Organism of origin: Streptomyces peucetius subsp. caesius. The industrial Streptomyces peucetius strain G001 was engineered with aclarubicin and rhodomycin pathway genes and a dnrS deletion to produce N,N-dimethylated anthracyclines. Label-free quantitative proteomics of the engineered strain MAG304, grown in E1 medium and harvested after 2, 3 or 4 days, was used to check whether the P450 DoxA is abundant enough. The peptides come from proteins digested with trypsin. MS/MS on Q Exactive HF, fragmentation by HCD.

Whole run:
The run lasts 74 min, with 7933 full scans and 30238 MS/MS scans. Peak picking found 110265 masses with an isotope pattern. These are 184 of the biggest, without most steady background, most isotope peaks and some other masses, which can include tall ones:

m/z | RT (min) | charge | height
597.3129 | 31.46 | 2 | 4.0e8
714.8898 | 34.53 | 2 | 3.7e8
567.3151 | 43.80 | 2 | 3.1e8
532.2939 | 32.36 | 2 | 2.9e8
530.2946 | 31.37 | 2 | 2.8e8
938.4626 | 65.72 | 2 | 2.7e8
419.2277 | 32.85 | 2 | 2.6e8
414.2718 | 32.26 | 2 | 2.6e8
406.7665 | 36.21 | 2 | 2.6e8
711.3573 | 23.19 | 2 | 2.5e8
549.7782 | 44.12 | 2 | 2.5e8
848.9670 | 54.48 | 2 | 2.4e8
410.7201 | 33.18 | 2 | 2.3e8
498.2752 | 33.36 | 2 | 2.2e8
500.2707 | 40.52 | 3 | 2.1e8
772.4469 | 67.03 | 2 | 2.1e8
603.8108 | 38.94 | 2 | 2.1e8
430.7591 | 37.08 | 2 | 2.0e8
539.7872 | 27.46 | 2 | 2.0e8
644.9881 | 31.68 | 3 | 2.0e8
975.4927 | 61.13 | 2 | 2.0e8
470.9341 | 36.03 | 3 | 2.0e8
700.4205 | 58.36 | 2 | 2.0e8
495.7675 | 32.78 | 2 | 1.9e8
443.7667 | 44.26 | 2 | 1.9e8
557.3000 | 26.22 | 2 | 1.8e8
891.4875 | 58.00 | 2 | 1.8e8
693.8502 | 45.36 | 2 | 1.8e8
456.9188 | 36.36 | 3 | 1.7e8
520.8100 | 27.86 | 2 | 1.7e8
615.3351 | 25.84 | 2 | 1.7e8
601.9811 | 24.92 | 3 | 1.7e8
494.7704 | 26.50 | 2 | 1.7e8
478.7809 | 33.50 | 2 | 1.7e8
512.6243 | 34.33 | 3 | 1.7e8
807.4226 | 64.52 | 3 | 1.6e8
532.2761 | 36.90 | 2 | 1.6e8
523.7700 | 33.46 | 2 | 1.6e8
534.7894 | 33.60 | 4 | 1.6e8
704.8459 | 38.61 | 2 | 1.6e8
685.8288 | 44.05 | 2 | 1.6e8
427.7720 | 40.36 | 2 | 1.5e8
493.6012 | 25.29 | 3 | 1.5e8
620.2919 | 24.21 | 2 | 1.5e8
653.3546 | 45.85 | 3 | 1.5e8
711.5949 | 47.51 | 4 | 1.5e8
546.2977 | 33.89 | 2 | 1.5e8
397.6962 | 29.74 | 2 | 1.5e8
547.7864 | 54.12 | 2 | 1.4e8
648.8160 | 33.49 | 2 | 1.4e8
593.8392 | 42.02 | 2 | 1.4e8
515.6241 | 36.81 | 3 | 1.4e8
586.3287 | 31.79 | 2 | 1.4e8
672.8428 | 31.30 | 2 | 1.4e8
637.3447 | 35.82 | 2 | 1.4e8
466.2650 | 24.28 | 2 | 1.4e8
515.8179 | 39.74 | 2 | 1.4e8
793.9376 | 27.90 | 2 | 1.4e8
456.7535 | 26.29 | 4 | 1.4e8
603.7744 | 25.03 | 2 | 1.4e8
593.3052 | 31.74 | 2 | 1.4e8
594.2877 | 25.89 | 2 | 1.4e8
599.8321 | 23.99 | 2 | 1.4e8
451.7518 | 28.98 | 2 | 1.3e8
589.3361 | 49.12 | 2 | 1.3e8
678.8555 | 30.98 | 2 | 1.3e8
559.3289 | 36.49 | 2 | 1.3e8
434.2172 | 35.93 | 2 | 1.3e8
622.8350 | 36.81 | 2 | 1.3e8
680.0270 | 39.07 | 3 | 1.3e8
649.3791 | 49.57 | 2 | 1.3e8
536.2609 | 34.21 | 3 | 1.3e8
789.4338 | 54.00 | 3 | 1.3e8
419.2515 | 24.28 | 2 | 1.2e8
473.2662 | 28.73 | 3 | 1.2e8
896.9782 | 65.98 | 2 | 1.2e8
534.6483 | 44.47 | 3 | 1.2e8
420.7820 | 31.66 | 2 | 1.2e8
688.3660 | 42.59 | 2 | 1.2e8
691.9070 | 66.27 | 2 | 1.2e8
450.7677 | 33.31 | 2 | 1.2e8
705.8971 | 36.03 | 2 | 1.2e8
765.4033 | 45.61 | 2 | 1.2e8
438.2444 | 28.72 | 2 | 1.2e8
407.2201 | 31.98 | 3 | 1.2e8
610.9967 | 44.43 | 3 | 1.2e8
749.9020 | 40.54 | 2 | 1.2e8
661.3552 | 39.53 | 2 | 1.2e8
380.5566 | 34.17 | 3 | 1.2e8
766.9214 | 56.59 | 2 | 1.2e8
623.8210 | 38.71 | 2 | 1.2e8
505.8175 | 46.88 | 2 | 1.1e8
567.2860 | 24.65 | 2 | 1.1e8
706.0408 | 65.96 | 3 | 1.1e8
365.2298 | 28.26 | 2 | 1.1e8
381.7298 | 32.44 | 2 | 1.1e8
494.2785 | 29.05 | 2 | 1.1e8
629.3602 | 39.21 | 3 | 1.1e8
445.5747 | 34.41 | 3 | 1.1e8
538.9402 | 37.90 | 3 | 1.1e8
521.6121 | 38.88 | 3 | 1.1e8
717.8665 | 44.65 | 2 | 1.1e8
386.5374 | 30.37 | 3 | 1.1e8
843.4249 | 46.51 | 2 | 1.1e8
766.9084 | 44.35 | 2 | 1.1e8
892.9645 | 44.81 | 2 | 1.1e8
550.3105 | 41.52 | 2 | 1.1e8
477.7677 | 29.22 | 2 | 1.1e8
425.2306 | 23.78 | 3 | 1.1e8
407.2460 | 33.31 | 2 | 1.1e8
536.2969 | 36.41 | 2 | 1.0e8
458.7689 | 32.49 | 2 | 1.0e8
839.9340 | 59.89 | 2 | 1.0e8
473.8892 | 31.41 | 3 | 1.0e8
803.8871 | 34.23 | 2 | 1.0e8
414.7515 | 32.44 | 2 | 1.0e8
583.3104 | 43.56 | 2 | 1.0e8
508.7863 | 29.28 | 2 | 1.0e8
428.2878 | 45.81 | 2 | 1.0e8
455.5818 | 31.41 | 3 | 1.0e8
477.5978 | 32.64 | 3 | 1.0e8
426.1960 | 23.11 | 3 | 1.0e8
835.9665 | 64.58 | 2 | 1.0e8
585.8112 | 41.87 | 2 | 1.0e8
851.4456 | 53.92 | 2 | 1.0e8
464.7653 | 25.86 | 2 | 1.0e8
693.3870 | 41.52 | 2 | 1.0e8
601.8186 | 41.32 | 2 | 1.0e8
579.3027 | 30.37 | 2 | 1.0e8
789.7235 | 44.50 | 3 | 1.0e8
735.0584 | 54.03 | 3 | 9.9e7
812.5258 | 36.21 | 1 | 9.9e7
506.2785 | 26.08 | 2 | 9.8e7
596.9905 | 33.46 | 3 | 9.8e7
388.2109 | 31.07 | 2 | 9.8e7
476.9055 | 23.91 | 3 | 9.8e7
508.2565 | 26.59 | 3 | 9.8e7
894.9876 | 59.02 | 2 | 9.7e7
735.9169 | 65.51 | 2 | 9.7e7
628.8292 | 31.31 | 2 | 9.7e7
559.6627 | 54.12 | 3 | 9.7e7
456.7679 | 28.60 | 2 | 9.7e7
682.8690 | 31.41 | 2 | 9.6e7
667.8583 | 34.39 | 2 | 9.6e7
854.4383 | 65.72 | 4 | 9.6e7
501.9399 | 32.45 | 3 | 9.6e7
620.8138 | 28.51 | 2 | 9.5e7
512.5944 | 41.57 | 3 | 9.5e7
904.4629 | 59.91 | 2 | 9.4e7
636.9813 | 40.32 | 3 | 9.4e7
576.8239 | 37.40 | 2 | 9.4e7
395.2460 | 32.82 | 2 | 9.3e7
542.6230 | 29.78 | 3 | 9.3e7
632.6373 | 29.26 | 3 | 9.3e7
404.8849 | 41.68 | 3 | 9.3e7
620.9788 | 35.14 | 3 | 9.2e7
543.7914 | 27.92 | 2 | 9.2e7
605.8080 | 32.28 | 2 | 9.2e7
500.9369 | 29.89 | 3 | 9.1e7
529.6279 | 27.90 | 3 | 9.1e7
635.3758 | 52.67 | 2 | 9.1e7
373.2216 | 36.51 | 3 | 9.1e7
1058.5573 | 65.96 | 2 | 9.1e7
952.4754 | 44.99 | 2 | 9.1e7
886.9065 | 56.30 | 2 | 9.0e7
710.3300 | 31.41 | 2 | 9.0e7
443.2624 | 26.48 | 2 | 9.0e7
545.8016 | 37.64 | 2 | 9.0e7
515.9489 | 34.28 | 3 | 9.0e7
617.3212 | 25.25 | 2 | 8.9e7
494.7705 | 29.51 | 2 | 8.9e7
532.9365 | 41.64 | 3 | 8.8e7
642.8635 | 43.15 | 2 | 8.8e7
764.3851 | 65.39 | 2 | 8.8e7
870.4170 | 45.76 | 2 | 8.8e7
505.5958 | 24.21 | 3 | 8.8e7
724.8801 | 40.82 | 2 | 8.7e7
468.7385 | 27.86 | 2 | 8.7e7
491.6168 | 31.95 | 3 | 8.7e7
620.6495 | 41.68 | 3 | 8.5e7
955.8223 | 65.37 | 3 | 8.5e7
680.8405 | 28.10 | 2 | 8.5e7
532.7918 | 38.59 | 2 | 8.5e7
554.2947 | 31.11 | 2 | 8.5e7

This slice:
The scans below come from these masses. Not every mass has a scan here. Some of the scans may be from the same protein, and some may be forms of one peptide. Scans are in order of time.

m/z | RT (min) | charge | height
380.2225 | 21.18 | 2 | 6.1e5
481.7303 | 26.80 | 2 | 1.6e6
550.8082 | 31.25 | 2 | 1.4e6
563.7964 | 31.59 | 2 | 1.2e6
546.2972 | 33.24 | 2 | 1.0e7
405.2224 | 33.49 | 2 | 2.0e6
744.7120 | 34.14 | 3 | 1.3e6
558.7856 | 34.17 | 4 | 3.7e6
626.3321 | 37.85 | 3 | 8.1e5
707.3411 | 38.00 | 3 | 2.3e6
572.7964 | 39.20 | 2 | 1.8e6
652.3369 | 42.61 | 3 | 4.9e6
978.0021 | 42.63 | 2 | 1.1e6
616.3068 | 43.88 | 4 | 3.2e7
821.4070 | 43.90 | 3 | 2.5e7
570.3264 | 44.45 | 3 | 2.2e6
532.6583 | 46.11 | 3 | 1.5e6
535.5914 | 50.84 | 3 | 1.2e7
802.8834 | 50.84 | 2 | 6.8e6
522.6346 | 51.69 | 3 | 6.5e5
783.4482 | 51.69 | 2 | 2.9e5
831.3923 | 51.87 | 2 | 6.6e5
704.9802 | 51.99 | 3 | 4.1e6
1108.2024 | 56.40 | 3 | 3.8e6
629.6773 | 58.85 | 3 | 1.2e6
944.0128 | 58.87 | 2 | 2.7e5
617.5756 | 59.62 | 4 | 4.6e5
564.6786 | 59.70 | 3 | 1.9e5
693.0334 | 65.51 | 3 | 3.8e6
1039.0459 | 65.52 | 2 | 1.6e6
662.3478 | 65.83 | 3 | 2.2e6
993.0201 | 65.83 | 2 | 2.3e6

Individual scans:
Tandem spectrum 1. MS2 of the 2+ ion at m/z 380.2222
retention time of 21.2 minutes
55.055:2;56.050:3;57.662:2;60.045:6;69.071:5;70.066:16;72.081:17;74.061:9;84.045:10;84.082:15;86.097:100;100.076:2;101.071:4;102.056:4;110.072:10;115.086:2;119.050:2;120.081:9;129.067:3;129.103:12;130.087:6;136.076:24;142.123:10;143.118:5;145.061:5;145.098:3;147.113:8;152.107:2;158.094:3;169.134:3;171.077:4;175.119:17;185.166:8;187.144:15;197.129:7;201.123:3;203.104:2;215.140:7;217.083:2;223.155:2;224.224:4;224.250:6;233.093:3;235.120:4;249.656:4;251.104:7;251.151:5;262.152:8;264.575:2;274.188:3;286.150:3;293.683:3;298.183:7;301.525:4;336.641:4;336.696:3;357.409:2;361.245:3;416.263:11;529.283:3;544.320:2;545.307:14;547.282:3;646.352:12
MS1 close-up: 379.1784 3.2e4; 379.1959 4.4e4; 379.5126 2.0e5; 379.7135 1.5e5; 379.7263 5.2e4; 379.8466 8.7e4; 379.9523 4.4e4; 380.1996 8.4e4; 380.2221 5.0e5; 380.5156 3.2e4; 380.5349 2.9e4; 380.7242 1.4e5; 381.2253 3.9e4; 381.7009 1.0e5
Plausible peptides: {"TLEAAVR": "about even, 45%"}
Fragment assignments: 86.097 (imm. L/I), 72.081 (imm. V), 175.119 (y1), 187.144 (a2), 545.307 (y5), 416.263 (y4), 84.045 (imm. E-H2O), 74.061 (a1), 215.140 (b2), 197.129 (b2-H2O), 102.056 (imm. E), 158.094 (y1-NH3), 274.188 (y2)

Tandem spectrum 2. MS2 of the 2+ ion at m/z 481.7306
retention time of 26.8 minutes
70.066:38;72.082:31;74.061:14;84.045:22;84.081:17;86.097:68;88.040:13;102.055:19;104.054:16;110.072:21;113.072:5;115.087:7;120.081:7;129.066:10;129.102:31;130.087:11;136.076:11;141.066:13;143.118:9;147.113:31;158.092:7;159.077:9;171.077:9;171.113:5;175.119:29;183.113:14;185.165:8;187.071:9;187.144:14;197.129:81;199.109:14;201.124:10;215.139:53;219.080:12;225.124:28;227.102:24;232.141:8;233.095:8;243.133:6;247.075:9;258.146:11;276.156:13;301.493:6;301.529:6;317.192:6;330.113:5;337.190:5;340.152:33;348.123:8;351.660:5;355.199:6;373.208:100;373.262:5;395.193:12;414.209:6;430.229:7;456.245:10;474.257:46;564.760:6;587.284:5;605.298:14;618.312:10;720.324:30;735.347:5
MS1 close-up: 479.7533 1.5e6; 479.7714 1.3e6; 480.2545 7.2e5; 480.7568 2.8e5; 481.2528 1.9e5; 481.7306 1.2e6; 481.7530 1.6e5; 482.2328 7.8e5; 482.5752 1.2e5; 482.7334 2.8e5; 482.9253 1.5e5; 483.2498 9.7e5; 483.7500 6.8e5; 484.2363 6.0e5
Plausible peptides: {"ELDMTPEK": "almost certain, 99%"}
Protein: RNA polymerase sigma factor SigA (sigA, A0ABY6ID11)
Fragment assignments: 373.208 (y3), 86.097 (imm. L/I), 215.139 (a2), 474.257 (y4), 70.066 (imm. P), 340.152 (b3-H2O), 129.102 (y1-H2O), 147.113 (y1), 720.324 (y6), 225.124 (b2-H2O), 227.102 (PE internal), 84.045 (imm. E-H2O), 102.055 (a1), 84.081 (imm. K-NH3), 104.054 (imm. M), 605.298 (y5), 74.061 (imm. T), 199.109 (TP internal), 276.156 (y2), 88.040 (imm. D), 219.080 (DM-CO internal), 130.087 (y1-NH3), 258.146 (y2-H2O), 456.245 (y4-H2O), 247.075 (DM internal), 348.123 (DMT internal), 233.095 (MT internal), 243.133 (b2), 355.199 (y3-H2O), 587.284 (y5-H2O), 330.113 (DMT-H2O internal), 351.660 (y6-H2O++), 171.113 (TP-CO internal)

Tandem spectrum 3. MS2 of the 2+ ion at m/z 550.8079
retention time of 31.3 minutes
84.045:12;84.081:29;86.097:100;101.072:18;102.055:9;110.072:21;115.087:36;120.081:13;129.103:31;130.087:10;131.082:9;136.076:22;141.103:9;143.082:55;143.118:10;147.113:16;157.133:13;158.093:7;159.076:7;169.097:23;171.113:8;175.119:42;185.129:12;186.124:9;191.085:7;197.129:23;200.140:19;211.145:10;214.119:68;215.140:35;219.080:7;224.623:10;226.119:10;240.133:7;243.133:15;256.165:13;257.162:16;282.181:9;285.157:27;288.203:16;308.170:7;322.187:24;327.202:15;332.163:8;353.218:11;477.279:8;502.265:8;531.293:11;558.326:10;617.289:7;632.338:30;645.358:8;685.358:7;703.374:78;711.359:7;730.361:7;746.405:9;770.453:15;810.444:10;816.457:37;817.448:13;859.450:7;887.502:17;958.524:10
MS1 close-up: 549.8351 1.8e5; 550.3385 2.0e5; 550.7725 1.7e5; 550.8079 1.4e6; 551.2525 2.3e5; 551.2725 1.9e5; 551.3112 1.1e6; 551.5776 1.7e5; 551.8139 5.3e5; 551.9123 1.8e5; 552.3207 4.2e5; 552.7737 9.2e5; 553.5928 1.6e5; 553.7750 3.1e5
Plausible peptides: {"AAAALATNELR": "almost certain, 99%"}
Protein: Adenylosuccinate lyase (OGH68_31160, A0ABY6IIF1)
Fragment assignments: 86.097 (imm. L/I), 703.374 (y6), 214.119 (b3), 143.082 (b2), 175.119 (y1), 816.457 (y7), 115.087 (a2), 215.140 (EL-CO internal), 632.338 (y5), 285.157 (b4), 887.502 (y8), 257.162 (a4), 288.203 (y2), 243.133 (EL internal), 327.202 (AAAL internal), 157.133 (AL-CO internal), 256.165 (AAL internal), 84.045 (imm. E-H2O), 185.129 (AL internal), 531.293 (y4), 958.524 (y9), 186.124 (a3), 102.055 (imm. E), 158.093 (y1-NH3), 685.358 (y6-H2O)

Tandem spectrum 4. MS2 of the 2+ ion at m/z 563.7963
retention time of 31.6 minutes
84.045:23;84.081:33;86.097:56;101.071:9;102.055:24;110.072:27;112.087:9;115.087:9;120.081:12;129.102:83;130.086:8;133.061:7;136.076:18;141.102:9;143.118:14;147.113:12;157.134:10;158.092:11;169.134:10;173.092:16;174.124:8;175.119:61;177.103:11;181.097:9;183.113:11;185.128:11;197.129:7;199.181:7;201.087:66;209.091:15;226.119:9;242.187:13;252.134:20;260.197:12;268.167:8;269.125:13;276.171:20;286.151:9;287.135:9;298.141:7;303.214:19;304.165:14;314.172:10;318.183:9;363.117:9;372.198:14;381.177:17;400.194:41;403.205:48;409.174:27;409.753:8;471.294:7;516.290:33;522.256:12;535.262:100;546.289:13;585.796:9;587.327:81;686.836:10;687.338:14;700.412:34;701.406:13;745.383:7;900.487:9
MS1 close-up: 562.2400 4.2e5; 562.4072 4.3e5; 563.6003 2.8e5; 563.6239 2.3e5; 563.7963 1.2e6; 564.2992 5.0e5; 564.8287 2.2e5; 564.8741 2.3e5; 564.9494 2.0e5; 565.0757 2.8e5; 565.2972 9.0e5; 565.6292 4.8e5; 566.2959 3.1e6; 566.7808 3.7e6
Plausible peptides: {"EPAEIALGGGGR": "almost certain, 99%"}
Fragment assignments: 587.327 (y7), 175.119 (y1), 86.097 (imm. L/I), 403.205 (y5), 700.412 (y8), 516.290 (y6), 409.174 (b4-H2O), 102.055 (a1), 84.045 (imm. E-H2O), 209.091 (b2-H2O), 522.256 (b5-H2O), 158.092 (y1-NH3), 314.172 (AEI internal), 112.087 (imm. R-NH3), 900.487 (y10), 298.141 (b3)

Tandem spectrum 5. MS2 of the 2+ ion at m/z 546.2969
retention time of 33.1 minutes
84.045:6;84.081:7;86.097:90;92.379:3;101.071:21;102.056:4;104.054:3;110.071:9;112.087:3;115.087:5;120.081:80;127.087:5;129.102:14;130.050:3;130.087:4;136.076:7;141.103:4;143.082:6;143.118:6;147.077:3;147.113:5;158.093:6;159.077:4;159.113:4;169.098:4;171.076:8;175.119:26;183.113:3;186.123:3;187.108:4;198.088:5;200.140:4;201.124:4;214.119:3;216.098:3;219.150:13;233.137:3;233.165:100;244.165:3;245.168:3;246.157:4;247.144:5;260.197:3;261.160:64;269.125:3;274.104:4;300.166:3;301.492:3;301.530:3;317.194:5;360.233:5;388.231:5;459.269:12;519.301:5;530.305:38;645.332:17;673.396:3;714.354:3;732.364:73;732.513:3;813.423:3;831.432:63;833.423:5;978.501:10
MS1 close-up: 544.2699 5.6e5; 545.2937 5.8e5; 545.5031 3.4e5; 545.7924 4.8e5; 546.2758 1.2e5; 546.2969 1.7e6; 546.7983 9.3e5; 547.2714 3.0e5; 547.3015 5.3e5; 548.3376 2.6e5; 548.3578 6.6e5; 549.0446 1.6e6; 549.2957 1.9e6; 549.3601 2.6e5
Plausible peptides: {"IFVSDAAAAAR": "almost certain, 99%"}
Protein: tRNA adenosine deaminase-associated protein (OGH68_17700, A0ABY6I8U9)
Fragment assignments: 233.165 (a2), 86.097 (imm. L/I), 120.081 (imm. F), 732.364 (y8), 261.160 (b2), 831.432 (y9), 530.305 (y6), 175.119 (y1), 645.332 (y7), 219.150 (FV-CO internal), 459.269 (y5), 978.501 (y10), 143.082 (AA internal), 158.093 (y1-NH3), 115.087 (AA-CO internal), 388.231 (y4), 317.194 (y3), 247.144 (FV internal), 169.098 (VS-H2O internal), 246.157 (y2), 274.104 (SDA internal), 187.108 (VS internal), 159.113 (VS-CO internal), 214.119 (AAA internal), 300.166 (y3-NH3), 112.087 (imm. R-NH3), 714.354 (y8-H2O), 813.423 (y9-H2O)

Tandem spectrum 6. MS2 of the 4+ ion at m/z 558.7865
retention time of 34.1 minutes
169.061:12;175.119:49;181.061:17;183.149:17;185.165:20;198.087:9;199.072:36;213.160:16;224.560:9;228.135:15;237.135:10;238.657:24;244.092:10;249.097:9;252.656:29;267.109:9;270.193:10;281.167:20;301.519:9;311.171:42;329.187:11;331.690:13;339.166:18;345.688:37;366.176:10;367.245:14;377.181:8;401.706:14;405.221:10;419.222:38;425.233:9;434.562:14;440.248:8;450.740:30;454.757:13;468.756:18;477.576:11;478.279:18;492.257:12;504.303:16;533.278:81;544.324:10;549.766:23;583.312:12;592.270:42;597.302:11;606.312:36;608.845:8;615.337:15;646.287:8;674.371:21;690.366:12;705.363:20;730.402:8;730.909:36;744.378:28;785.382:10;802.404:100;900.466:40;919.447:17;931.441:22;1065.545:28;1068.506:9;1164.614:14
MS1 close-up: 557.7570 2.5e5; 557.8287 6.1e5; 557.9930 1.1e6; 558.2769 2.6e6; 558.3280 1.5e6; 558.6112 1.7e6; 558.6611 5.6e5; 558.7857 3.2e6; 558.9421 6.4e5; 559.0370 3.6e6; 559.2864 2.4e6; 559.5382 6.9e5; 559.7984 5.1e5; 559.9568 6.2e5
Plausible peptides: {"RLPHGEFVEVHEPLSQSDR": "almost certain, 99%"}
Fragment assignments: 802.404 (y7), 533.278 (b9++), 175.119 (y1), 592.270 (y5), 419.222 (b7++), 345.688 (b6++), 252.656 (b4++), 1065.545 (b9), 931.441 (y8), 281.167 (b5++), 468.756 (b8++), 504.303 (b4), 367.245 (b3), 1164.614 (b10), 434.562 (b11+++), 401.706 (y7++), 690.366 (b6), 477.576 (b12+++), 270.193 (b2), 237.135 (VH internal), 366.176 (EVH internal), 785.382 (y7-NH3), 249.097 (HE-H2O internal), 267.109 (HE internal), 1068.506 (y9), 377.181 (y3)

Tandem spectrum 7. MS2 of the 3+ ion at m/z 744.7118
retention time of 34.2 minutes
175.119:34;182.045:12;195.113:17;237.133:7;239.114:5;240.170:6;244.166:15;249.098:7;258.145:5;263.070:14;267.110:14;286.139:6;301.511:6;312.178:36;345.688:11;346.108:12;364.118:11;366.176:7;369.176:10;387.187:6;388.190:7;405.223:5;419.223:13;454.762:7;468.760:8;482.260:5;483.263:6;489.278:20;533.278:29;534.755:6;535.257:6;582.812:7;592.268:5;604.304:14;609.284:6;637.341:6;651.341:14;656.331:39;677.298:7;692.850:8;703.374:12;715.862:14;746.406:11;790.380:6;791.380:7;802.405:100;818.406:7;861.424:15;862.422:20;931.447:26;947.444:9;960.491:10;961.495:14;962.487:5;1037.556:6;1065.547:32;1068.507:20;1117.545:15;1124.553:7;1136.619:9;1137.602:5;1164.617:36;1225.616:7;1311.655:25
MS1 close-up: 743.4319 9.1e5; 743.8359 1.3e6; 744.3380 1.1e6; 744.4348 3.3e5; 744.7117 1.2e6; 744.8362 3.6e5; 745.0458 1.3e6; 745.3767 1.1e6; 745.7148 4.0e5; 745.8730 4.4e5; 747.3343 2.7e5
The same neutral mass as scan 6, at another charge and at about the same time. Recurring here: that scan's b9, b9++, b10, y1, y5, y7, y8 and y9.
Plausible peptides: {"RLPHGEFVEVHEPLSQSDR": "almost certain, 99%"}
Fragment assignments: 802.405 (y7), 1164.617 (b10), 175.119 (y1), 1065.547 (b9), 533.278 (b9++), 931.447 (y8), 1068.507 (y9), 267.110 (HE internal), 715.862 (b12++), 651.341 (b11++), 419.223 (b7++), 345.688 (b6++), 1136.619 (a10), 468.760 (b8++), 237.133 (VH internal), 249.098 (HE-H2O internal), 366.176 (EVH internal), 582.812 (b10++), 535.257 (y9++ isotope), 534.755 (y9++), 1037.556 (a9), 239.114 (HE-CO internal), 592.268 (y5), 405.223 (LPHG internal)
Probably mixed in: DM(+15.99)TYVALSYDHR (2+), giving 263.070 (b2), 312.178 (y2), 364.118 (b3), 677.298 (y5), 790.380 (y6), 861.424 (y7), 960.491 (y8)

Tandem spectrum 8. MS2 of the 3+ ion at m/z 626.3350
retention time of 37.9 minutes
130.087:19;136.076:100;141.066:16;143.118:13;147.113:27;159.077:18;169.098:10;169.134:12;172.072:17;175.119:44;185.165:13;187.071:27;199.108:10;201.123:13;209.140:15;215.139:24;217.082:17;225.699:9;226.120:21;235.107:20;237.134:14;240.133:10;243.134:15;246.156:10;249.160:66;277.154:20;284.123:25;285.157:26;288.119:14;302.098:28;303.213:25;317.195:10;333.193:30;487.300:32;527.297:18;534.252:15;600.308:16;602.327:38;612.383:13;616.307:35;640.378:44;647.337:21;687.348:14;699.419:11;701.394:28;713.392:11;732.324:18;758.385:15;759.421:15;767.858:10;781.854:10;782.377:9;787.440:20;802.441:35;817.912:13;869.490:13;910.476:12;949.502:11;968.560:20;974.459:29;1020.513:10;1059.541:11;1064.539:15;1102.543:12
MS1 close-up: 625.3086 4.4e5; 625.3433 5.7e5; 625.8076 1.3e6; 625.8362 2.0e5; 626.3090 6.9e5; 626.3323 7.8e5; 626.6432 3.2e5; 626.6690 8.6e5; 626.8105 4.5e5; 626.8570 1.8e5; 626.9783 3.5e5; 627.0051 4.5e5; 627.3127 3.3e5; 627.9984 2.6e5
Plausible peptides: {"RIEAGLFAEDKLANSDK": "highly likely, 90%"}
Protein: RNA polymerase sigma factor SigA (sigA, A0ABY6ID11)
Fragment assignments: 640.378 (b6), 147.113 (y1), 647.337 (y6), 787.440 (b7), 130.087 (y1-NH3), 527.297 (b5), 534.252 (y5), 612.383 (a6), 1102.543 (b10)

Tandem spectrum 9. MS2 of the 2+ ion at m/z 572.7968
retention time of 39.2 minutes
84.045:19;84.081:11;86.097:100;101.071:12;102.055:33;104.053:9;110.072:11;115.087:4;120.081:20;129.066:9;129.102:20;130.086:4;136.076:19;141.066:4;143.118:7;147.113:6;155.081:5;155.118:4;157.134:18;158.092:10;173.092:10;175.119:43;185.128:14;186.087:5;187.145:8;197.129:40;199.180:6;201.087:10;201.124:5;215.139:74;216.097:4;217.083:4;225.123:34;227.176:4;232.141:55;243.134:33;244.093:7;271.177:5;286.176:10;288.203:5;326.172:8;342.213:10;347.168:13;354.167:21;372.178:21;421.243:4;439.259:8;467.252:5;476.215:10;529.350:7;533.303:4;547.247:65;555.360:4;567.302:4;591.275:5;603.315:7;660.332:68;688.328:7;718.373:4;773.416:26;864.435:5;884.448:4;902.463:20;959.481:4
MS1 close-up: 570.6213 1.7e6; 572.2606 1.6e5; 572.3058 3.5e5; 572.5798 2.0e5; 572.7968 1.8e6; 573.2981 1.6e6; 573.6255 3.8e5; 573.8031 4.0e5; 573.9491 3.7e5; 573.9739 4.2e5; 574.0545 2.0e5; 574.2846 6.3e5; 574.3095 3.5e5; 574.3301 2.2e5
Plausible peptides: {"ELEIIAEDGR": "almost certain, 99%"}
Protein: RNA polymerase sigma factor SigA (sigA, A0ABY6ID11)
Fragment assignments: 86.097 (imm. L/I), 215.139 (a2), 660.332 (y6), 547.247 (y5), 232.141 (y2), 175.119 (y1), 225.123 (b2-H2O), 102.055 (a1), 243.134 (b2), 773.416 (y7), 372.178 (b3), 354.167 (b3-H2O), 902.463 (y8), 84.045 (imm. E-H2O), 157.134 (IA-CO internal), 185.128 (IA internal), 347.168 (y3), 158.092 (y1-NH3), 476.215 (y4), 173.092 (AE-CO internal), 201.087 (AE internal), 199.180 (II-CO internal), 467.252 (b4-H2O), 884.448 (y8-H2O), 227.176 (II internal)

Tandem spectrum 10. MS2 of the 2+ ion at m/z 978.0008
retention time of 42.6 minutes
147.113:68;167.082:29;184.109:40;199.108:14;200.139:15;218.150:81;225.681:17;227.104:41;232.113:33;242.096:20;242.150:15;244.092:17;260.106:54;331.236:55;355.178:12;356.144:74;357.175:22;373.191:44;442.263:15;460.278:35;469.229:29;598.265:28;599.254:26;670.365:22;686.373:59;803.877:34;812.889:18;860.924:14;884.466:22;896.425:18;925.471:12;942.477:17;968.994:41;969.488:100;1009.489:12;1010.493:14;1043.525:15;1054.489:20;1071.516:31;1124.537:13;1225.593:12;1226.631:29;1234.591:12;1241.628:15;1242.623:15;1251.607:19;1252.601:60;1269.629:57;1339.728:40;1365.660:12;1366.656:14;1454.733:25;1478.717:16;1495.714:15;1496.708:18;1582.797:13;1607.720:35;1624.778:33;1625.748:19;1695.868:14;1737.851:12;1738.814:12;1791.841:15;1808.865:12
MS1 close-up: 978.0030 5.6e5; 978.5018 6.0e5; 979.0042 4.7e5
Plausible peptides: {"QMLQDLGREPTPEELAK": "almost certain, 99%"}
Protein: RNA polymerase sigma factor SigA (sigA, A0ABY6ID11)
Fragment assignments: 969.488 (parent-NH3++), 218.150 (y2), 356.144 (PEE internal), 147.113 (y1), 1252.601 (b11-NH3), 686.373 (y6), 1269.629 (b11), 331.236 (y3), 260.106 (b2), 373.191 (b3), 227.104 (EP internal), 968.994 (parent-H2O++), 1339.728 (y12), 1607.720 (b14-NH3), 460.278 (y4), 803.877 (b14-H2O++), 232.113 (a2), 1624.778 (b14), 1071.516 (b9), 1226.631 (y11), 469.229 (PEEL internal), 598.265 (b5-H2O), 599.254 (b5-NH3), 1454.733 (y13), 884.466 (y8), 357.175 (LQD internal), 670.365 (y12++), 242.096 (b2-H2O), 1054.489 (b9-NH3), 1251.607 (b11-H2O), 812.889 (b14++), 896.425 (b16-NH3++), 1496.708 (b13 isotope), 244.092 (QD internal), 942.477 (b8), 1478.717 (b13-NH3), 1791.841 (b16-NH3), 200.139 (y2-H2O), 242.150 (LQ internal), 1495.714 (b13), 1043.525 (a9), 1242.623 (a11 isotope), 442.263 (y4-H2O), 1241.628 (a11), 860.924 (b15-NH3++), 1366.656 (b12), 1695.868 (y15), 199.108 (PT internal), 1582.797 (y14), 925.471 (b8-NH3), 1808.865 (b16), 355.178 (b3-H2O), 1737.851 (b15)

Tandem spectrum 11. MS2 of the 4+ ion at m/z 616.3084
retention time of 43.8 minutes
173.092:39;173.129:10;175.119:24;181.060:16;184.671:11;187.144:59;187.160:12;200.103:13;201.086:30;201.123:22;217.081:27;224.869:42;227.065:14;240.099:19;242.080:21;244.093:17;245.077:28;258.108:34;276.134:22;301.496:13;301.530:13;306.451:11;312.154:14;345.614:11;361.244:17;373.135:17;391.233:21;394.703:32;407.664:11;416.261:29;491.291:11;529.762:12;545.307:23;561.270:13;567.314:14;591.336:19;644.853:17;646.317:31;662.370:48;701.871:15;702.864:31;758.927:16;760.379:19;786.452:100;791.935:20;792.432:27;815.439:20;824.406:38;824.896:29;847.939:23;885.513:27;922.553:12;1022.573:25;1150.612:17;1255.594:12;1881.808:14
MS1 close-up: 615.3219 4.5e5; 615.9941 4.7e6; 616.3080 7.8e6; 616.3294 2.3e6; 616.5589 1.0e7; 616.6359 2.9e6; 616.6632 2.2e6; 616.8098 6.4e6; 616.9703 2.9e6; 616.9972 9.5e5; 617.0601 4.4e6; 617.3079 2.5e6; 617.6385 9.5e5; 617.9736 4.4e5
Plausible peptides: {"FQDEQADLLDHQHVGLAEIQR": "highly likely, 90%"}
Fragment assignments: 786.452 (y7), 416.261 (y3), 885.513 (y8), 1022.573 (y9), 175.119 (y1), 545.307 (y4), 276.134 (b2), 373.135 (QDE internal), 701.871 (y12++), 567.314 (y10-NH3++)

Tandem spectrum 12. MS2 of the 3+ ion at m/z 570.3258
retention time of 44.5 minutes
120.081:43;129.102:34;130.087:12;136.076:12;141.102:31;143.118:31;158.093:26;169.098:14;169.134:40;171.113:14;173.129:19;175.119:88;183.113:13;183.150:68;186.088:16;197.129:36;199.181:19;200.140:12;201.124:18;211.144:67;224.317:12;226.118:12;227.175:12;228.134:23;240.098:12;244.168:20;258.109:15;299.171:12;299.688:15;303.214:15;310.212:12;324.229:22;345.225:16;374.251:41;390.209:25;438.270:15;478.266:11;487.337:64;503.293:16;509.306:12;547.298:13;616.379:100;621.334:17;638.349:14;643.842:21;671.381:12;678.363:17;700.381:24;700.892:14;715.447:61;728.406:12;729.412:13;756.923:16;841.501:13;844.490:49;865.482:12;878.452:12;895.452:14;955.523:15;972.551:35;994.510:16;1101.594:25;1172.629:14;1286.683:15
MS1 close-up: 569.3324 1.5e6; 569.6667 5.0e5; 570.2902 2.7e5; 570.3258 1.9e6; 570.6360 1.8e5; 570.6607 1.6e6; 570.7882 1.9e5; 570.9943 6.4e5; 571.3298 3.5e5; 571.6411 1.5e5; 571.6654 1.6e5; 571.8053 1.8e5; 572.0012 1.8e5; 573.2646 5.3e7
Plausible peptides: {"VPLLNAEQEVELAKR": "almost certain, 99%"}
Protein: RNA polymerase sigma factor SigA (sigA, A0ABY6ID11)
Fragment assignments: 616.379 (y5), 175.119 (y1), 183.150 (PL-CO internal), 211.144 (PL internal), 487.337 (y4), 715.447 (y6), 844.490 (y7), 374.251 (y3), 169.134 (a2), 197.129 (b2), 972.551 (y8), 158.093 (y1-NH3), 1101.594 (y9), 700.381 (y12++), 228.134 (LN internal), 324.229 (PLL internal), 643.842 (y11++), 244.168 (y4++), 199.181 (LL-CO internal), 186.088 (NA internal), 756.923 (y13++), 994.510 (b9), 1286.683 (y11), 438.270 (PLLN internal), 299.688 (y5-H2O++), 303.214 (y2), 955.523 (y8-NH3), 258.109 (EQ internal), 1172.629 (y10), 638.349 (PLLNAE internal), 509.306 (PLLNA internal), 200.140 (AK internal), 310.212 (b3), 227.175 (LL internal), 299.171 (LNA internal), 865.482 (b8), 240.098 (EQ-H2O internal), 478.266 (y8-NH3++)
Probably mixed in: AVIAIHSTALGPALGGTR (3+), giving 171.113 (b2), 390.209 (y4), 503.293 (y5), 671.381 (y7), 728.406 (y8)

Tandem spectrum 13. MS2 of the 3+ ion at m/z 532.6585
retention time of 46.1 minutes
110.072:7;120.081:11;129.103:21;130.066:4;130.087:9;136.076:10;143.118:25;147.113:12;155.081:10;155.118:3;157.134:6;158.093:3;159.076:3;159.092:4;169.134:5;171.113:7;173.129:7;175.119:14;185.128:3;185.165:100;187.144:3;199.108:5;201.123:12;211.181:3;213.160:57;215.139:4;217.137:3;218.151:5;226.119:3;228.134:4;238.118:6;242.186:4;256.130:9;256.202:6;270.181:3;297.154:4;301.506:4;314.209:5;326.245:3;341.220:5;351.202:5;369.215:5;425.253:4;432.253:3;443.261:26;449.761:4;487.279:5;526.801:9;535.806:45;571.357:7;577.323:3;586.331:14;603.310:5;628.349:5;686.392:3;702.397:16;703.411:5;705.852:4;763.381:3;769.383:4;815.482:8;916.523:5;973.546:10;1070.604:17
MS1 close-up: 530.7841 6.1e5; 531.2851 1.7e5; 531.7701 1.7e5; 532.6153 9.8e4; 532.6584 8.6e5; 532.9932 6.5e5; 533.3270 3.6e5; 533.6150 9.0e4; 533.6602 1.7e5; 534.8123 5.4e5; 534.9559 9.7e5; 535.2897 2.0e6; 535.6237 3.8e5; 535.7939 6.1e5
Plausible peptides: {"LVIVTPGTIMKPGAAK": "almost certain, 99%"}
Fragment assignments: 185.165 (a2), 213.160 (b2), 535.806 (y11++), 443.261 (y5), 129.103 (y1-H2O), 1070.604 (y11), 702.397 (y7), 586.331 (y12++), 201.123 (y2-NH3), 147.113 (y1), 973.546 (y10), 155.081 (PG internal), 526.801 (y11-H2O++), 256.130 (TPG internal), 130.087 (y1-NH3), 815.482 (y8), 171.113 (TP-CO internal), 571.357 (y6), 238.118 (TPG-H2O internal), 199.108 (TP internal), 916.523 (y9), 218.151 (y2), 314.209 (IVT internal), 628.349 (PGTIMK internal), 369.215 (PGTI internal), 487.279 (y10++), 449.761 (y9-H2O++), 297.154 (PGAA internal), 215.139 (TI internal), 226.119 (PGA internal), 187.144 (TI-CO internal), 159.076 (GT internal), 577.323 (y12-H2O++), 326.245 (b3)

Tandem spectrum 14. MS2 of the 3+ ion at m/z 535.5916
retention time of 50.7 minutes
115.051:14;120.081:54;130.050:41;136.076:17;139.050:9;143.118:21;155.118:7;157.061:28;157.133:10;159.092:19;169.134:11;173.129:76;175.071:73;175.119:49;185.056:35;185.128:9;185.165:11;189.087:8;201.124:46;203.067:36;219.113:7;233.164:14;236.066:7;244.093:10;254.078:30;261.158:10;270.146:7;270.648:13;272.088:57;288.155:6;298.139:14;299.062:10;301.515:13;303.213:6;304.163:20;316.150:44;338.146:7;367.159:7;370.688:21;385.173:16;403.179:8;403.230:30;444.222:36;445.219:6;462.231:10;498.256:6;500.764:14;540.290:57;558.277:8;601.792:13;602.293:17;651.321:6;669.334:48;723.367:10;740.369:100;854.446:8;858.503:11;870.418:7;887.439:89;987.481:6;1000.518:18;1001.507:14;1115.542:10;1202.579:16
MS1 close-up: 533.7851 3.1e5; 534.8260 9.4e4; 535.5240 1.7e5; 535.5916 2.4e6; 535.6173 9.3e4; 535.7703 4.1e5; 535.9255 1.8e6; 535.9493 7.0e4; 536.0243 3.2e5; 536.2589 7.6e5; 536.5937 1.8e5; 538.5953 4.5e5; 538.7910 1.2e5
Plausible peptides: {"DSSLSDLFAEHVER": "almost certain, 99%"}
Fragment assignments: 740.369 (y6), 887.439 (y7), 173.129 (SL-CO internal), 175.071 (a2), 272.088 (b3-H2O), 540.290 (y4), 120.081 (imm. F), 175.119 (y1), 669.334 (y5), 201.124 (SL internal), 316.150 (LSD internal), 203.067 (b2), 444.222 (y7++), 185.056 (b2-H2O), 403.230 (y3), 370.688 (y6++), 304.163 (y2), 1000.518 (y8), 602.293 (y10++ isotope), 1202.579 (y10), 385.173 (b4-H2O), 500.764 (y8++), 298.139 (LSD-H2O internal), 233.164 (LF-CO internal), 601.792 (y10++), 270.648 (y4++), 261.158 (LF internal), 1115.542 (y9), 403.179 (b4), 558.277 (y9++), 270.146 (SSL-H2O internal), 870.418 (y7-NH3), 338.146 (AEH internal), 219.113 (FA internal), 651.321 (y5-H2O), 288.155 (SSL internal)

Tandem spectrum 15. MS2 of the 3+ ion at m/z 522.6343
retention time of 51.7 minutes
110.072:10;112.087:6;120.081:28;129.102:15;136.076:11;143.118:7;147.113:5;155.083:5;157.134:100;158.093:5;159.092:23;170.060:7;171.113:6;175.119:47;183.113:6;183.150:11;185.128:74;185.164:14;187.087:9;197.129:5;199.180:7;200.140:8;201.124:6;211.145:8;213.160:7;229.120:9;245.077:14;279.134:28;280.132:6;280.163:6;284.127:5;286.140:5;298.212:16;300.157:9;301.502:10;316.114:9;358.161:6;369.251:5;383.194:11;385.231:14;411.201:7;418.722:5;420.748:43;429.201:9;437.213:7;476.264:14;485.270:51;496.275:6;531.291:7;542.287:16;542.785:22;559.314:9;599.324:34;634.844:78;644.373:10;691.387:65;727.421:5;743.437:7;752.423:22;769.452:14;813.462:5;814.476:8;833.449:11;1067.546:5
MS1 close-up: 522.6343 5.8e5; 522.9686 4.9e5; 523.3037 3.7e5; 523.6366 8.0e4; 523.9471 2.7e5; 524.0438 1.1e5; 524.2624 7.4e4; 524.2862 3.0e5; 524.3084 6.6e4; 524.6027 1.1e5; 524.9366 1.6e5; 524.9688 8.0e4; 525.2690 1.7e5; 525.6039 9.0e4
Plausible peptides: {"ALIALDEAPLPMRR": "almost certain, 99%"}
Fragment assignments: 157.134 (a2), 634.844 (y11++), 185.128 (b2), 691.387 (y12++), 485.270 (y8++), 175.119 (y1), 420.748 (y7++), 599.324 (y10++), 542.785 (y9++), 752.423 (y6-NH3), 298.212 (b3), 542.287 (y4-NH3), 385.231 (y6++), 476.264 (y8-H2O++), 769.452 (y6), 245.077 (DE internal), 183.150 (PL-CO internal), 316.114 (DEA internal), 559.314 (y4), 229.120 (LD internal), 300.157 (ALD internal), 429.201 (ALDE internal), 211.145 (PL internal), 201.124 (LD-CO internal), 112.087 (imm. R-NH3), 280.163 (y4++), 358.161 (LDE internal), 369.251 (b4), 158.093 (y1-NH3)

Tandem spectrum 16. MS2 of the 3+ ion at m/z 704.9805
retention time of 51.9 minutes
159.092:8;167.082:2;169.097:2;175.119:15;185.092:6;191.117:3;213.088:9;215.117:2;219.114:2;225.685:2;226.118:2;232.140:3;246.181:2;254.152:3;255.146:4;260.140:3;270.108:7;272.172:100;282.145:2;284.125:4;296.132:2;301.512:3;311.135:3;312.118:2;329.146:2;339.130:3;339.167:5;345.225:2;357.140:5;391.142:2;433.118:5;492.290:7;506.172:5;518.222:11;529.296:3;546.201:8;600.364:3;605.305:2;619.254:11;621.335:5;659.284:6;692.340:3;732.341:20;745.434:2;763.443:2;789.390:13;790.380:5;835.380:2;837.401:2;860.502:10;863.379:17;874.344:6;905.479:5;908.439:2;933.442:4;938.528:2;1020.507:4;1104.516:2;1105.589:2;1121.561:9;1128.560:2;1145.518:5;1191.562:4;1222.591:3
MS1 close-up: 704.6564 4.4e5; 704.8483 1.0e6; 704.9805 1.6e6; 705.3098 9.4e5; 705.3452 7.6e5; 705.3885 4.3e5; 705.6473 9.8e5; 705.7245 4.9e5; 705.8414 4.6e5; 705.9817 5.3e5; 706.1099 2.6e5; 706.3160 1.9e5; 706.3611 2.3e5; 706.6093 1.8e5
Plausible peptides: no confident match
Several fragments fit a peptide of similar m/z: WTTDGNLEFLGR (2+), giving 175.119 (y1), 232.140 (y2), 345.225 (y3), 492.290 (y4), 621.335 (y5), 905.479 (y8), 1020.507 (y9), 1121.561 (y10)

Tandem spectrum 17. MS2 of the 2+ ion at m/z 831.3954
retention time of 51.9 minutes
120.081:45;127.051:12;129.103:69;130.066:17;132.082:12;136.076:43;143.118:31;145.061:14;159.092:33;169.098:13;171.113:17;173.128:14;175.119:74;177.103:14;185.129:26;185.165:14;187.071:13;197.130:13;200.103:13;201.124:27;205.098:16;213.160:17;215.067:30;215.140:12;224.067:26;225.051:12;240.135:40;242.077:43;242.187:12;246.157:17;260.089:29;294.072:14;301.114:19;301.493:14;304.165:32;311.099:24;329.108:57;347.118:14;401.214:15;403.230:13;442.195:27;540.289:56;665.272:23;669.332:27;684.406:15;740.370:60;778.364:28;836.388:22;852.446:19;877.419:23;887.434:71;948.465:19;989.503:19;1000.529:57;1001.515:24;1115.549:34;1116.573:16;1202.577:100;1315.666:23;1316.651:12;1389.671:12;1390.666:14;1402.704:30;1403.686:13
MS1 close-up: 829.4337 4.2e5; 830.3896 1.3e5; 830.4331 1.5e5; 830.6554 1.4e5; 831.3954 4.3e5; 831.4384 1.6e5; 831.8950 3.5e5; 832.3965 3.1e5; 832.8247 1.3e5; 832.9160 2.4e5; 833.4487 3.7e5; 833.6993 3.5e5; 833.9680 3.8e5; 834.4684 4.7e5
Relative to scan 14, the neutral mass is about 57.02 Da heavier. Shared peaks include that scan's y3, y4, y5, y6, y7, y8, y9 and y10. Shifted by that mass: that scan's b2 to 260.089.
Plausible peptides: {"(+57.02)-DSSLSDLFAEHVER": "more likely than not, 70%"}
Fragment assignments: 1202.577 (y10), 175.119 (y1), 887.434 (y7), 740.370 (y6), 1000.529 (y8), 329.108 (b3-H2O), 540.289 (y4), 120.081 (imm. F), 242.077 (b2-H2O), 1115.549 (y9), 304.165 (y2), 1402.704 (y12), 260.089 (b2), 201.124 (SL internal), 442.195 (b4-H2O), 669.332 (y5), 1315.666 (y11), 347.118 (b3), 145.061 (a1), 173.128 (SL-CO internal), 403.230 (y3)

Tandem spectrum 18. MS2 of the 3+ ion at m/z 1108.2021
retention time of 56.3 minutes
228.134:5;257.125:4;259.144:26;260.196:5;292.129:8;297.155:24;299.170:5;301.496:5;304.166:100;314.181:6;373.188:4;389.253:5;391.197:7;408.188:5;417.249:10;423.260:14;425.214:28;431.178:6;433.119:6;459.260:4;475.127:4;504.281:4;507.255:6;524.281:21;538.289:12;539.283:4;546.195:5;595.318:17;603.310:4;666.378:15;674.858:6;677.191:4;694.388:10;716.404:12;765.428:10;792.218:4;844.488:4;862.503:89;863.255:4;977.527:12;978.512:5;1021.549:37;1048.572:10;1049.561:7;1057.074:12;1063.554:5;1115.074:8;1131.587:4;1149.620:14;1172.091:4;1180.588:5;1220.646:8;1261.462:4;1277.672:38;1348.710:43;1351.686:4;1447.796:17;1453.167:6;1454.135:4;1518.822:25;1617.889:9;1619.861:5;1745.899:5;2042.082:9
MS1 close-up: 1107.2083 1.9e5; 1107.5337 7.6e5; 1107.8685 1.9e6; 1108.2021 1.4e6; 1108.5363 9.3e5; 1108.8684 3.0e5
Plausible peptides: {"GFVLSDDDEDDAPAQQVAVAGATADPVKDYLK at M+2": "almost certain, 99%"}
Protein: RNA polymerase sigma factor SigA (sigA, A0ABY6ID11)
Fragment assignments: 304.166 (b3), 862.503 (y7), 1348.710 (y13), 1277.672 (y12), 1021.549 (y20++), 425.214 (PAQQ internal), 1518.822 (y15), 297.155 (PAQ internal), 524.281 (PAQQV internal), 1447.796 (y14), 595.318 (PAQQVA internal), 666.378 (y5), 423.260 (y3), 1149.620 (y10), 977.527 (y8), 1057.074 (y21++), 538.289 (y4), 417.249 (b4), 1048.572 (y9), 1617.889 (y16), 2042.082 (y20), 1220.646 (y11), 431.178 (LSDD internal), 433.119 (SDDD internal), 674.858 (y13++), 228.134 (QV internal), 299.170 (QVA internal), 389.253 (a4), 260.196 (y2), 475.127 (DDDE internal), 603.310 (PVKDY internal), 844.488 (y7-H2O), 1172.091 (y23++), 504.281 (b5), 257.125 (QQ internal), 1131.587 (y10-H2O)

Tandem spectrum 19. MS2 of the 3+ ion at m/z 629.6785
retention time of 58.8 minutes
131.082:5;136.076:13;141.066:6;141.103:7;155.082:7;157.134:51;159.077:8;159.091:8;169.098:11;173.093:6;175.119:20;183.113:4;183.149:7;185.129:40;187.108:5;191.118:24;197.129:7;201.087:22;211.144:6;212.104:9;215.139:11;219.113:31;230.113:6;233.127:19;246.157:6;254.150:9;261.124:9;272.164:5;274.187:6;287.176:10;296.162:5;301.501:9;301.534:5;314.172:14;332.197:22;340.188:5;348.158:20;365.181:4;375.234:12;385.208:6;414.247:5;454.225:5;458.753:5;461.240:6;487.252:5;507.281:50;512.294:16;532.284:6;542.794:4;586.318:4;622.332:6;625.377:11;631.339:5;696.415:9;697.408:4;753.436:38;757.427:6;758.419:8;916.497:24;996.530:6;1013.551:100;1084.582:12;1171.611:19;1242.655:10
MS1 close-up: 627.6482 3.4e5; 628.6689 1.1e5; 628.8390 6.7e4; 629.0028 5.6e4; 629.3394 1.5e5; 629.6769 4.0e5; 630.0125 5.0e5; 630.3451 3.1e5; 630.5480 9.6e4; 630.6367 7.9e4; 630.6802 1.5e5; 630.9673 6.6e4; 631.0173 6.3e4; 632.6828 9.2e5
Plausible peptides: {"ALFAELASAPYGALHTVR": "almost certain, 99%"}
Fragment assignments: 1013.551 (y9), 157.134 (a2), 507.281 (y9++), 185.129 (b2), 753.436 (y7), 219.113 (FA internal), 191.118 (FA-CO internal), 916.497 (y8), 332.197 (b3), 201.087 (AE internal), 175.119 (y1), 348.158 (FAE internal), 233.127 (PY-CO internal), 1171.611 (y11), 512.294 (y4), 314.172 (AEL internal), 136.076 (imm. Y), 375.234 (y3), 1084.582 (y10), 625.377 (y5), 169.098 (AP internal), 1242.655 (y12), 212.104 (ASA-H2O internal), 696.415 (y6), 261.124 (PY internal), 159.077 (AS internal), 141.103 (AP-CO internal), 141.066 (AS-H2O internal), 274.187 (y2), 996.530 (y9-NH3), 385.208 (AELA internal), 173.093 (AE-CO internal), 461.240 (LFAE internal), 230.113 (ASA internal), 296.162 (AEL-H2O internal), 131.082 (AS-CO internal), 458.753 (y8++), 542.794 (y10++), 586.318 (y11++)

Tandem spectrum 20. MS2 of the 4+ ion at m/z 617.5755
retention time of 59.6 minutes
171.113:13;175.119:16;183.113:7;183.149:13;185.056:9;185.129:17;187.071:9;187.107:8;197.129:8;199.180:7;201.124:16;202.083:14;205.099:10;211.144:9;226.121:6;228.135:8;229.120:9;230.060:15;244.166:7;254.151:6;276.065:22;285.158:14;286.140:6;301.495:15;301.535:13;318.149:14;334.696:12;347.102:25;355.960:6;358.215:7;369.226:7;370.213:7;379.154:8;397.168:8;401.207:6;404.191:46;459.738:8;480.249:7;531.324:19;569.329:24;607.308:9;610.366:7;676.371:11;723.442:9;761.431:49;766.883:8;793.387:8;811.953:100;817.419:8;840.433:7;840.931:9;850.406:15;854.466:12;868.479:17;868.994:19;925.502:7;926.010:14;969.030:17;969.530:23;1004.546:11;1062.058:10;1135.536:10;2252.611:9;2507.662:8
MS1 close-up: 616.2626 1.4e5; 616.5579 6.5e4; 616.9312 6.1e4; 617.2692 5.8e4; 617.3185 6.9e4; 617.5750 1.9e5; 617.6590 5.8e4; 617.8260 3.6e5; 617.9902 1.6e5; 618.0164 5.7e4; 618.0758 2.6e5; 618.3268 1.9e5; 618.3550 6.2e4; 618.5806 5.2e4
Plausible peptides: {"LAC(+57.02)DASNITGLVDRLEAHGLVSR": "almost certain, 99%"}
Fragment assignments: 811.953 (y15++), 761.431 (y14++), 347.102 (AC(+57.02)D internal), 569.329 (y10++), 969.530 (y18++ isotope), 531.324 (y5), 868.479 (y8), 185.129 (b2), 969.030 (y18++), 175.119 (y1), 926.010 (y17++ isotope), 334.696 (y6++), 1004.546 (y19++), 676.371 (y12++), 1062.058 (y20++), 925.502 (y17++), 370.213 (y7++)

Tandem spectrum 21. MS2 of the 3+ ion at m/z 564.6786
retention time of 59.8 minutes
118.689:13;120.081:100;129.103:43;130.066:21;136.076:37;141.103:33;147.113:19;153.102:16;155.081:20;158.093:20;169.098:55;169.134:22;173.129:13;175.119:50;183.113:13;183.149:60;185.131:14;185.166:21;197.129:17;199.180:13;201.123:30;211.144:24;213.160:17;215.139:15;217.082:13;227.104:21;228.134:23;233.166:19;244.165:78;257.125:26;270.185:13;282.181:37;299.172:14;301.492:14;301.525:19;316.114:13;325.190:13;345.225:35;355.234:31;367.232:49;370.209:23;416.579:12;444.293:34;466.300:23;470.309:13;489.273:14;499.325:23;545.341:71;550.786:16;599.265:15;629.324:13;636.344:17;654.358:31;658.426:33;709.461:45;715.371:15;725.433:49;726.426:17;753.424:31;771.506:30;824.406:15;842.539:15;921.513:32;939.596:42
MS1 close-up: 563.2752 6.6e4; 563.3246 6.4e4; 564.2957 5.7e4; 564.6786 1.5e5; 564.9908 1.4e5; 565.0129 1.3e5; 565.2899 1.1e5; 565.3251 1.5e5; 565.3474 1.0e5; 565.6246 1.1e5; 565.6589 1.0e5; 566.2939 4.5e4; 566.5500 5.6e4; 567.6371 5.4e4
Plausible peptides: {"LRAPESVPALITVLGR": "almost certain, 99%"}
Protein: Adenylosuccinate lyase (OGH68_31160, A0ABY6IIF1)
Fragment assignments: 545.341 (y5), 175.119 (y1), 725.433 (a7), 939.596 (y9), 282.181 (PAL internal), 345.225 (y3), 444.293 (y4), 658.426 (y6), 921.513 (b9), 753.424 (b7), 654.358 (b6), 771.506 (y7), 158.093 (y1-NH3), 636.344 (b6-H2O), 842.539 (y8), 470.309 (y9++)

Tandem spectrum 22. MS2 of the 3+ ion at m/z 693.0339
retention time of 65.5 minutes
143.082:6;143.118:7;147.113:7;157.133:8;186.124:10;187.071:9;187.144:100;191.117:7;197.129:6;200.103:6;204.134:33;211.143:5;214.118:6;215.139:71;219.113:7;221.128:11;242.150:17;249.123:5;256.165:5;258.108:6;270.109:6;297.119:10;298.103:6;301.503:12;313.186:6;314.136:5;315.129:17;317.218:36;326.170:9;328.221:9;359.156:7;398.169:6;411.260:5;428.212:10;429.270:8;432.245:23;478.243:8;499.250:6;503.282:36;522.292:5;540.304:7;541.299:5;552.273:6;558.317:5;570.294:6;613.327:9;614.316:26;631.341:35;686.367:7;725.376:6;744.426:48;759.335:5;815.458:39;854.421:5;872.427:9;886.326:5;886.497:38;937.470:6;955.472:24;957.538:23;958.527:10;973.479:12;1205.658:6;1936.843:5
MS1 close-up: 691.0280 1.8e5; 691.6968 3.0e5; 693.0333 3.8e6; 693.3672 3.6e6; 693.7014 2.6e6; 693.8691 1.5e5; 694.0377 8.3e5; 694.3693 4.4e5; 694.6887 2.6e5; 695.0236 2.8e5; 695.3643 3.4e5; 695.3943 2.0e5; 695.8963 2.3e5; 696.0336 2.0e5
Plausible peptides: {"TLLTEQGETFAAALQADLGK": "almost certain, 99%"}
Fragment assignments: 187.144 (a2), 215.139 (b2), 744.426 (y7), 815.458 (y8), 886.497 (y9), 503.282 (y5), 317.218 (y3), 631.341 (y6), 204.134 (y2), 614.316 (y6-NH3), 955.472 (b9-H2O), 957.538 (y10), 432.245 (y4), 242.150 (LQ internal), 315.129 (EQG internal), 973.479 (b9), 221.128 (TF-CO internal), 297.119 (EQG-H2O internal), 428.212 (LQAD internal), 186.124 (y2-H2O), 872.427 (b8), 328.221 (b3), 613.327 (y6-H2O), 187.071 (GE internal), 429.270 (b4), 147.113 (y1), 540.304 (b5-H2O), 686.367 (b6), 359.156 (TEQ internal), 219.113 (FA internal), 191.117 (FA-CO internal), 197.129 (b2-H2O), 258.108 (EQ internal), 143.082 (AA internal), 313.186 (ALQ internal), 1205.658 (y12), 214.118 (AAA internal), 200.103 (QA internal), 725.376 (b7-H2O), 411.260 (b4-H2O), 558.317 (b5), 249.123 (TF internal), 854.421 (b8-H2O), 256.165 (AAL internal)

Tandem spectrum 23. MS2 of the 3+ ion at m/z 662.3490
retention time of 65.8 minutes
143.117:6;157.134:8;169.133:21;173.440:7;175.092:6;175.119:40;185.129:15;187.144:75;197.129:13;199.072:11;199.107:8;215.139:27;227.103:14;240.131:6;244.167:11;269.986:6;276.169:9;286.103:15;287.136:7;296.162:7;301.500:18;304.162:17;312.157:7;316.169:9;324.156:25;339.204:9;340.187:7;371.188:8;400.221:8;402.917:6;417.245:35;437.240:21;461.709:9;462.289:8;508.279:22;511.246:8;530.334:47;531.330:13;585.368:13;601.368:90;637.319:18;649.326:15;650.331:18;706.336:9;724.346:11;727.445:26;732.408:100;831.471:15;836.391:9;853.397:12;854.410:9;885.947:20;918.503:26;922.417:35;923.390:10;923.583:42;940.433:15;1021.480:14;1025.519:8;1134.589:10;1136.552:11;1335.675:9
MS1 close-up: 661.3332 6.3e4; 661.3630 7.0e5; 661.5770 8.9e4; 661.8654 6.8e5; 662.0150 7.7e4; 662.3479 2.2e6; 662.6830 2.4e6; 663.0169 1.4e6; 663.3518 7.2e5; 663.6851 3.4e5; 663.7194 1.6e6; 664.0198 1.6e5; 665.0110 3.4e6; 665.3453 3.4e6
Plausible peptides: {"TLPPEIAESESVMALIER": "almost certain, 99%"}
Protein: RNA polymerase sigma factor SigA (sigA, A0ABY6ID11)
Fragment assignments: 732.408 (y6), 601.368 (y5), 187.144 (a2), 530.334 (y4), 175.119 (y1), 417.245 (y3), 215.139 (b2), 918.503 (y8), 324.156 (PPE internal), 508.279 (PPEIA internal), 437.240 (LPPE internal), 885.947 (y16++), 637.319 (PPEIAE internal), 304.162 (y2), 831.471 (y7), 185.129 (IA internal), 227.103 (PE internal), 197.129 (b2-H2O), 1136.552 (b11-H2O), 1134.589 (y10), 316.169 (MAL internal), 157.134 (IA-CO internal), 400.221 (y3-NH3), 199.107 (PE-CO internal), 287.136 (y2-NH3), 340.187 (PEI internal)

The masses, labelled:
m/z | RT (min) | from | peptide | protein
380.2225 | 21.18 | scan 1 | TLEAAVR (only a guess) | -
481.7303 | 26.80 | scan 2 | ELDMTPEK | sigA
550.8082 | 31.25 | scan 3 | AAAALATNELR | Adenylosuccinate lyase (A0ABY6IIF1)
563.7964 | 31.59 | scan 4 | EPAEIALGGGGR | -
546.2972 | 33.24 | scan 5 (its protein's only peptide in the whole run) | IFVSDAAAAAR | tRNA adenosine deaminase-associated protein (A0ABY6I8U9) (rests on one peptide)
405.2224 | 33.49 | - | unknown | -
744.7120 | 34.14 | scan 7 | RLPHGEFVEVHEPLSQSDR | -
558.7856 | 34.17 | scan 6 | RLPHGEFVEVHEPLSQSDR | -
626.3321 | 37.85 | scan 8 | RIEAGLFAEDKLANSDK | sigA
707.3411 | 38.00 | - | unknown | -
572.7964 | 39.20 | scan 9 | ELEIIAEDGR | sigA
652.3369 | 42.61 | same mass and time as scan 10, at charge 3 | QMLQDLGREPTPEELAK | sigA
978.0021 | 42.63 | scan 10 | QMLQDLGREPTPEELAK | sigA
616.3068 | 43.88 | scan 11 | FQDEQADLLDHQHVGLAEIQR | -
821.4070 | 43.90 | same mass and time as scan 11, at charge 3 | FQDEQADLLDHQHVGLAEIQR | -
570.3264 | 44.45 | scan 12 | VPLLNAEQEVELAKR | sigA
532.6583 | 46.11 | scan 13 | LVIVTPGTIMKPGAAK | -
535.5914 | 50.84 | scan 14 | DSSLSDLFAEHVER | -
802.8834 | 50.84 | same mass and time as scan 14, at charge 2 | DSSLSDLFAEHVER | -
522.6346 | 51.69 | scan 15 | ALIALDEAPLPMRR | -
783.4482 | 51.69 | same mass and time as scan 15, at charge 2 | ALIALDEAPLPMRR | -
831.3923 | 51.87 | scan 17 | (+57.02)-DSSLSDLFAEHVER (uncertain) | -
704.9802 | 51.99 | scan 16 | unknown | -
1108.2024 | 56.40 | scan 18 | GFVLSDDDEDDAPAQQVAVAGATADPVKDYLK at M+2 | sigA
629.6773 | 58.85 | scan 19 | ALFAELASAPYGALHTVR | -
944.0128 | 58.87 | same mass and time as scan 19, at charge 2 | ALFAELASAPYGALHTVR | -
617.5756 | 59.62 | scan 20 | LAC(+57.02)DASNITGLVDRLEAHGLVSR | -
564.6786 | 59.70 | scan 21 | LRAPESVPALITVLGR | Adenylosuccinate lyase (A0ABY6IIF1)
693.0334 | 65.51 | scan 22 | TLLTEQGETFAAALQADLGK | -
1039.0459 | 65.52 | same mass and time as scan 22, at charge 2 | TLLTEQGETFAAALQADLGK | -
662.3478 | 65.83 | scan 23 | TLPPEIAESESVMALIER | sigA
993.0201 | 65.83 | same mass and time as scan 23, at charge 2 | TLPPEIAESESVMALIER | sigA

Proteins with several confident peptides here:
- Scans 2, 8, 9, 10, 12, 18 and 23: 7 peptides of RNA polymerase sigma factor SigA (sigA, A0ABY6ID11). These scans cover residues 8-25, 196-227, 232-262, 270-279 and 375-399 of its 518 residues.
- Scans 3 and 21: 2 peptides of Adenylosuccinate lyase (OGH68_31160, A0ABY6IIF1). These scans cover residues 97-107 and 121-136 of its 192 residues.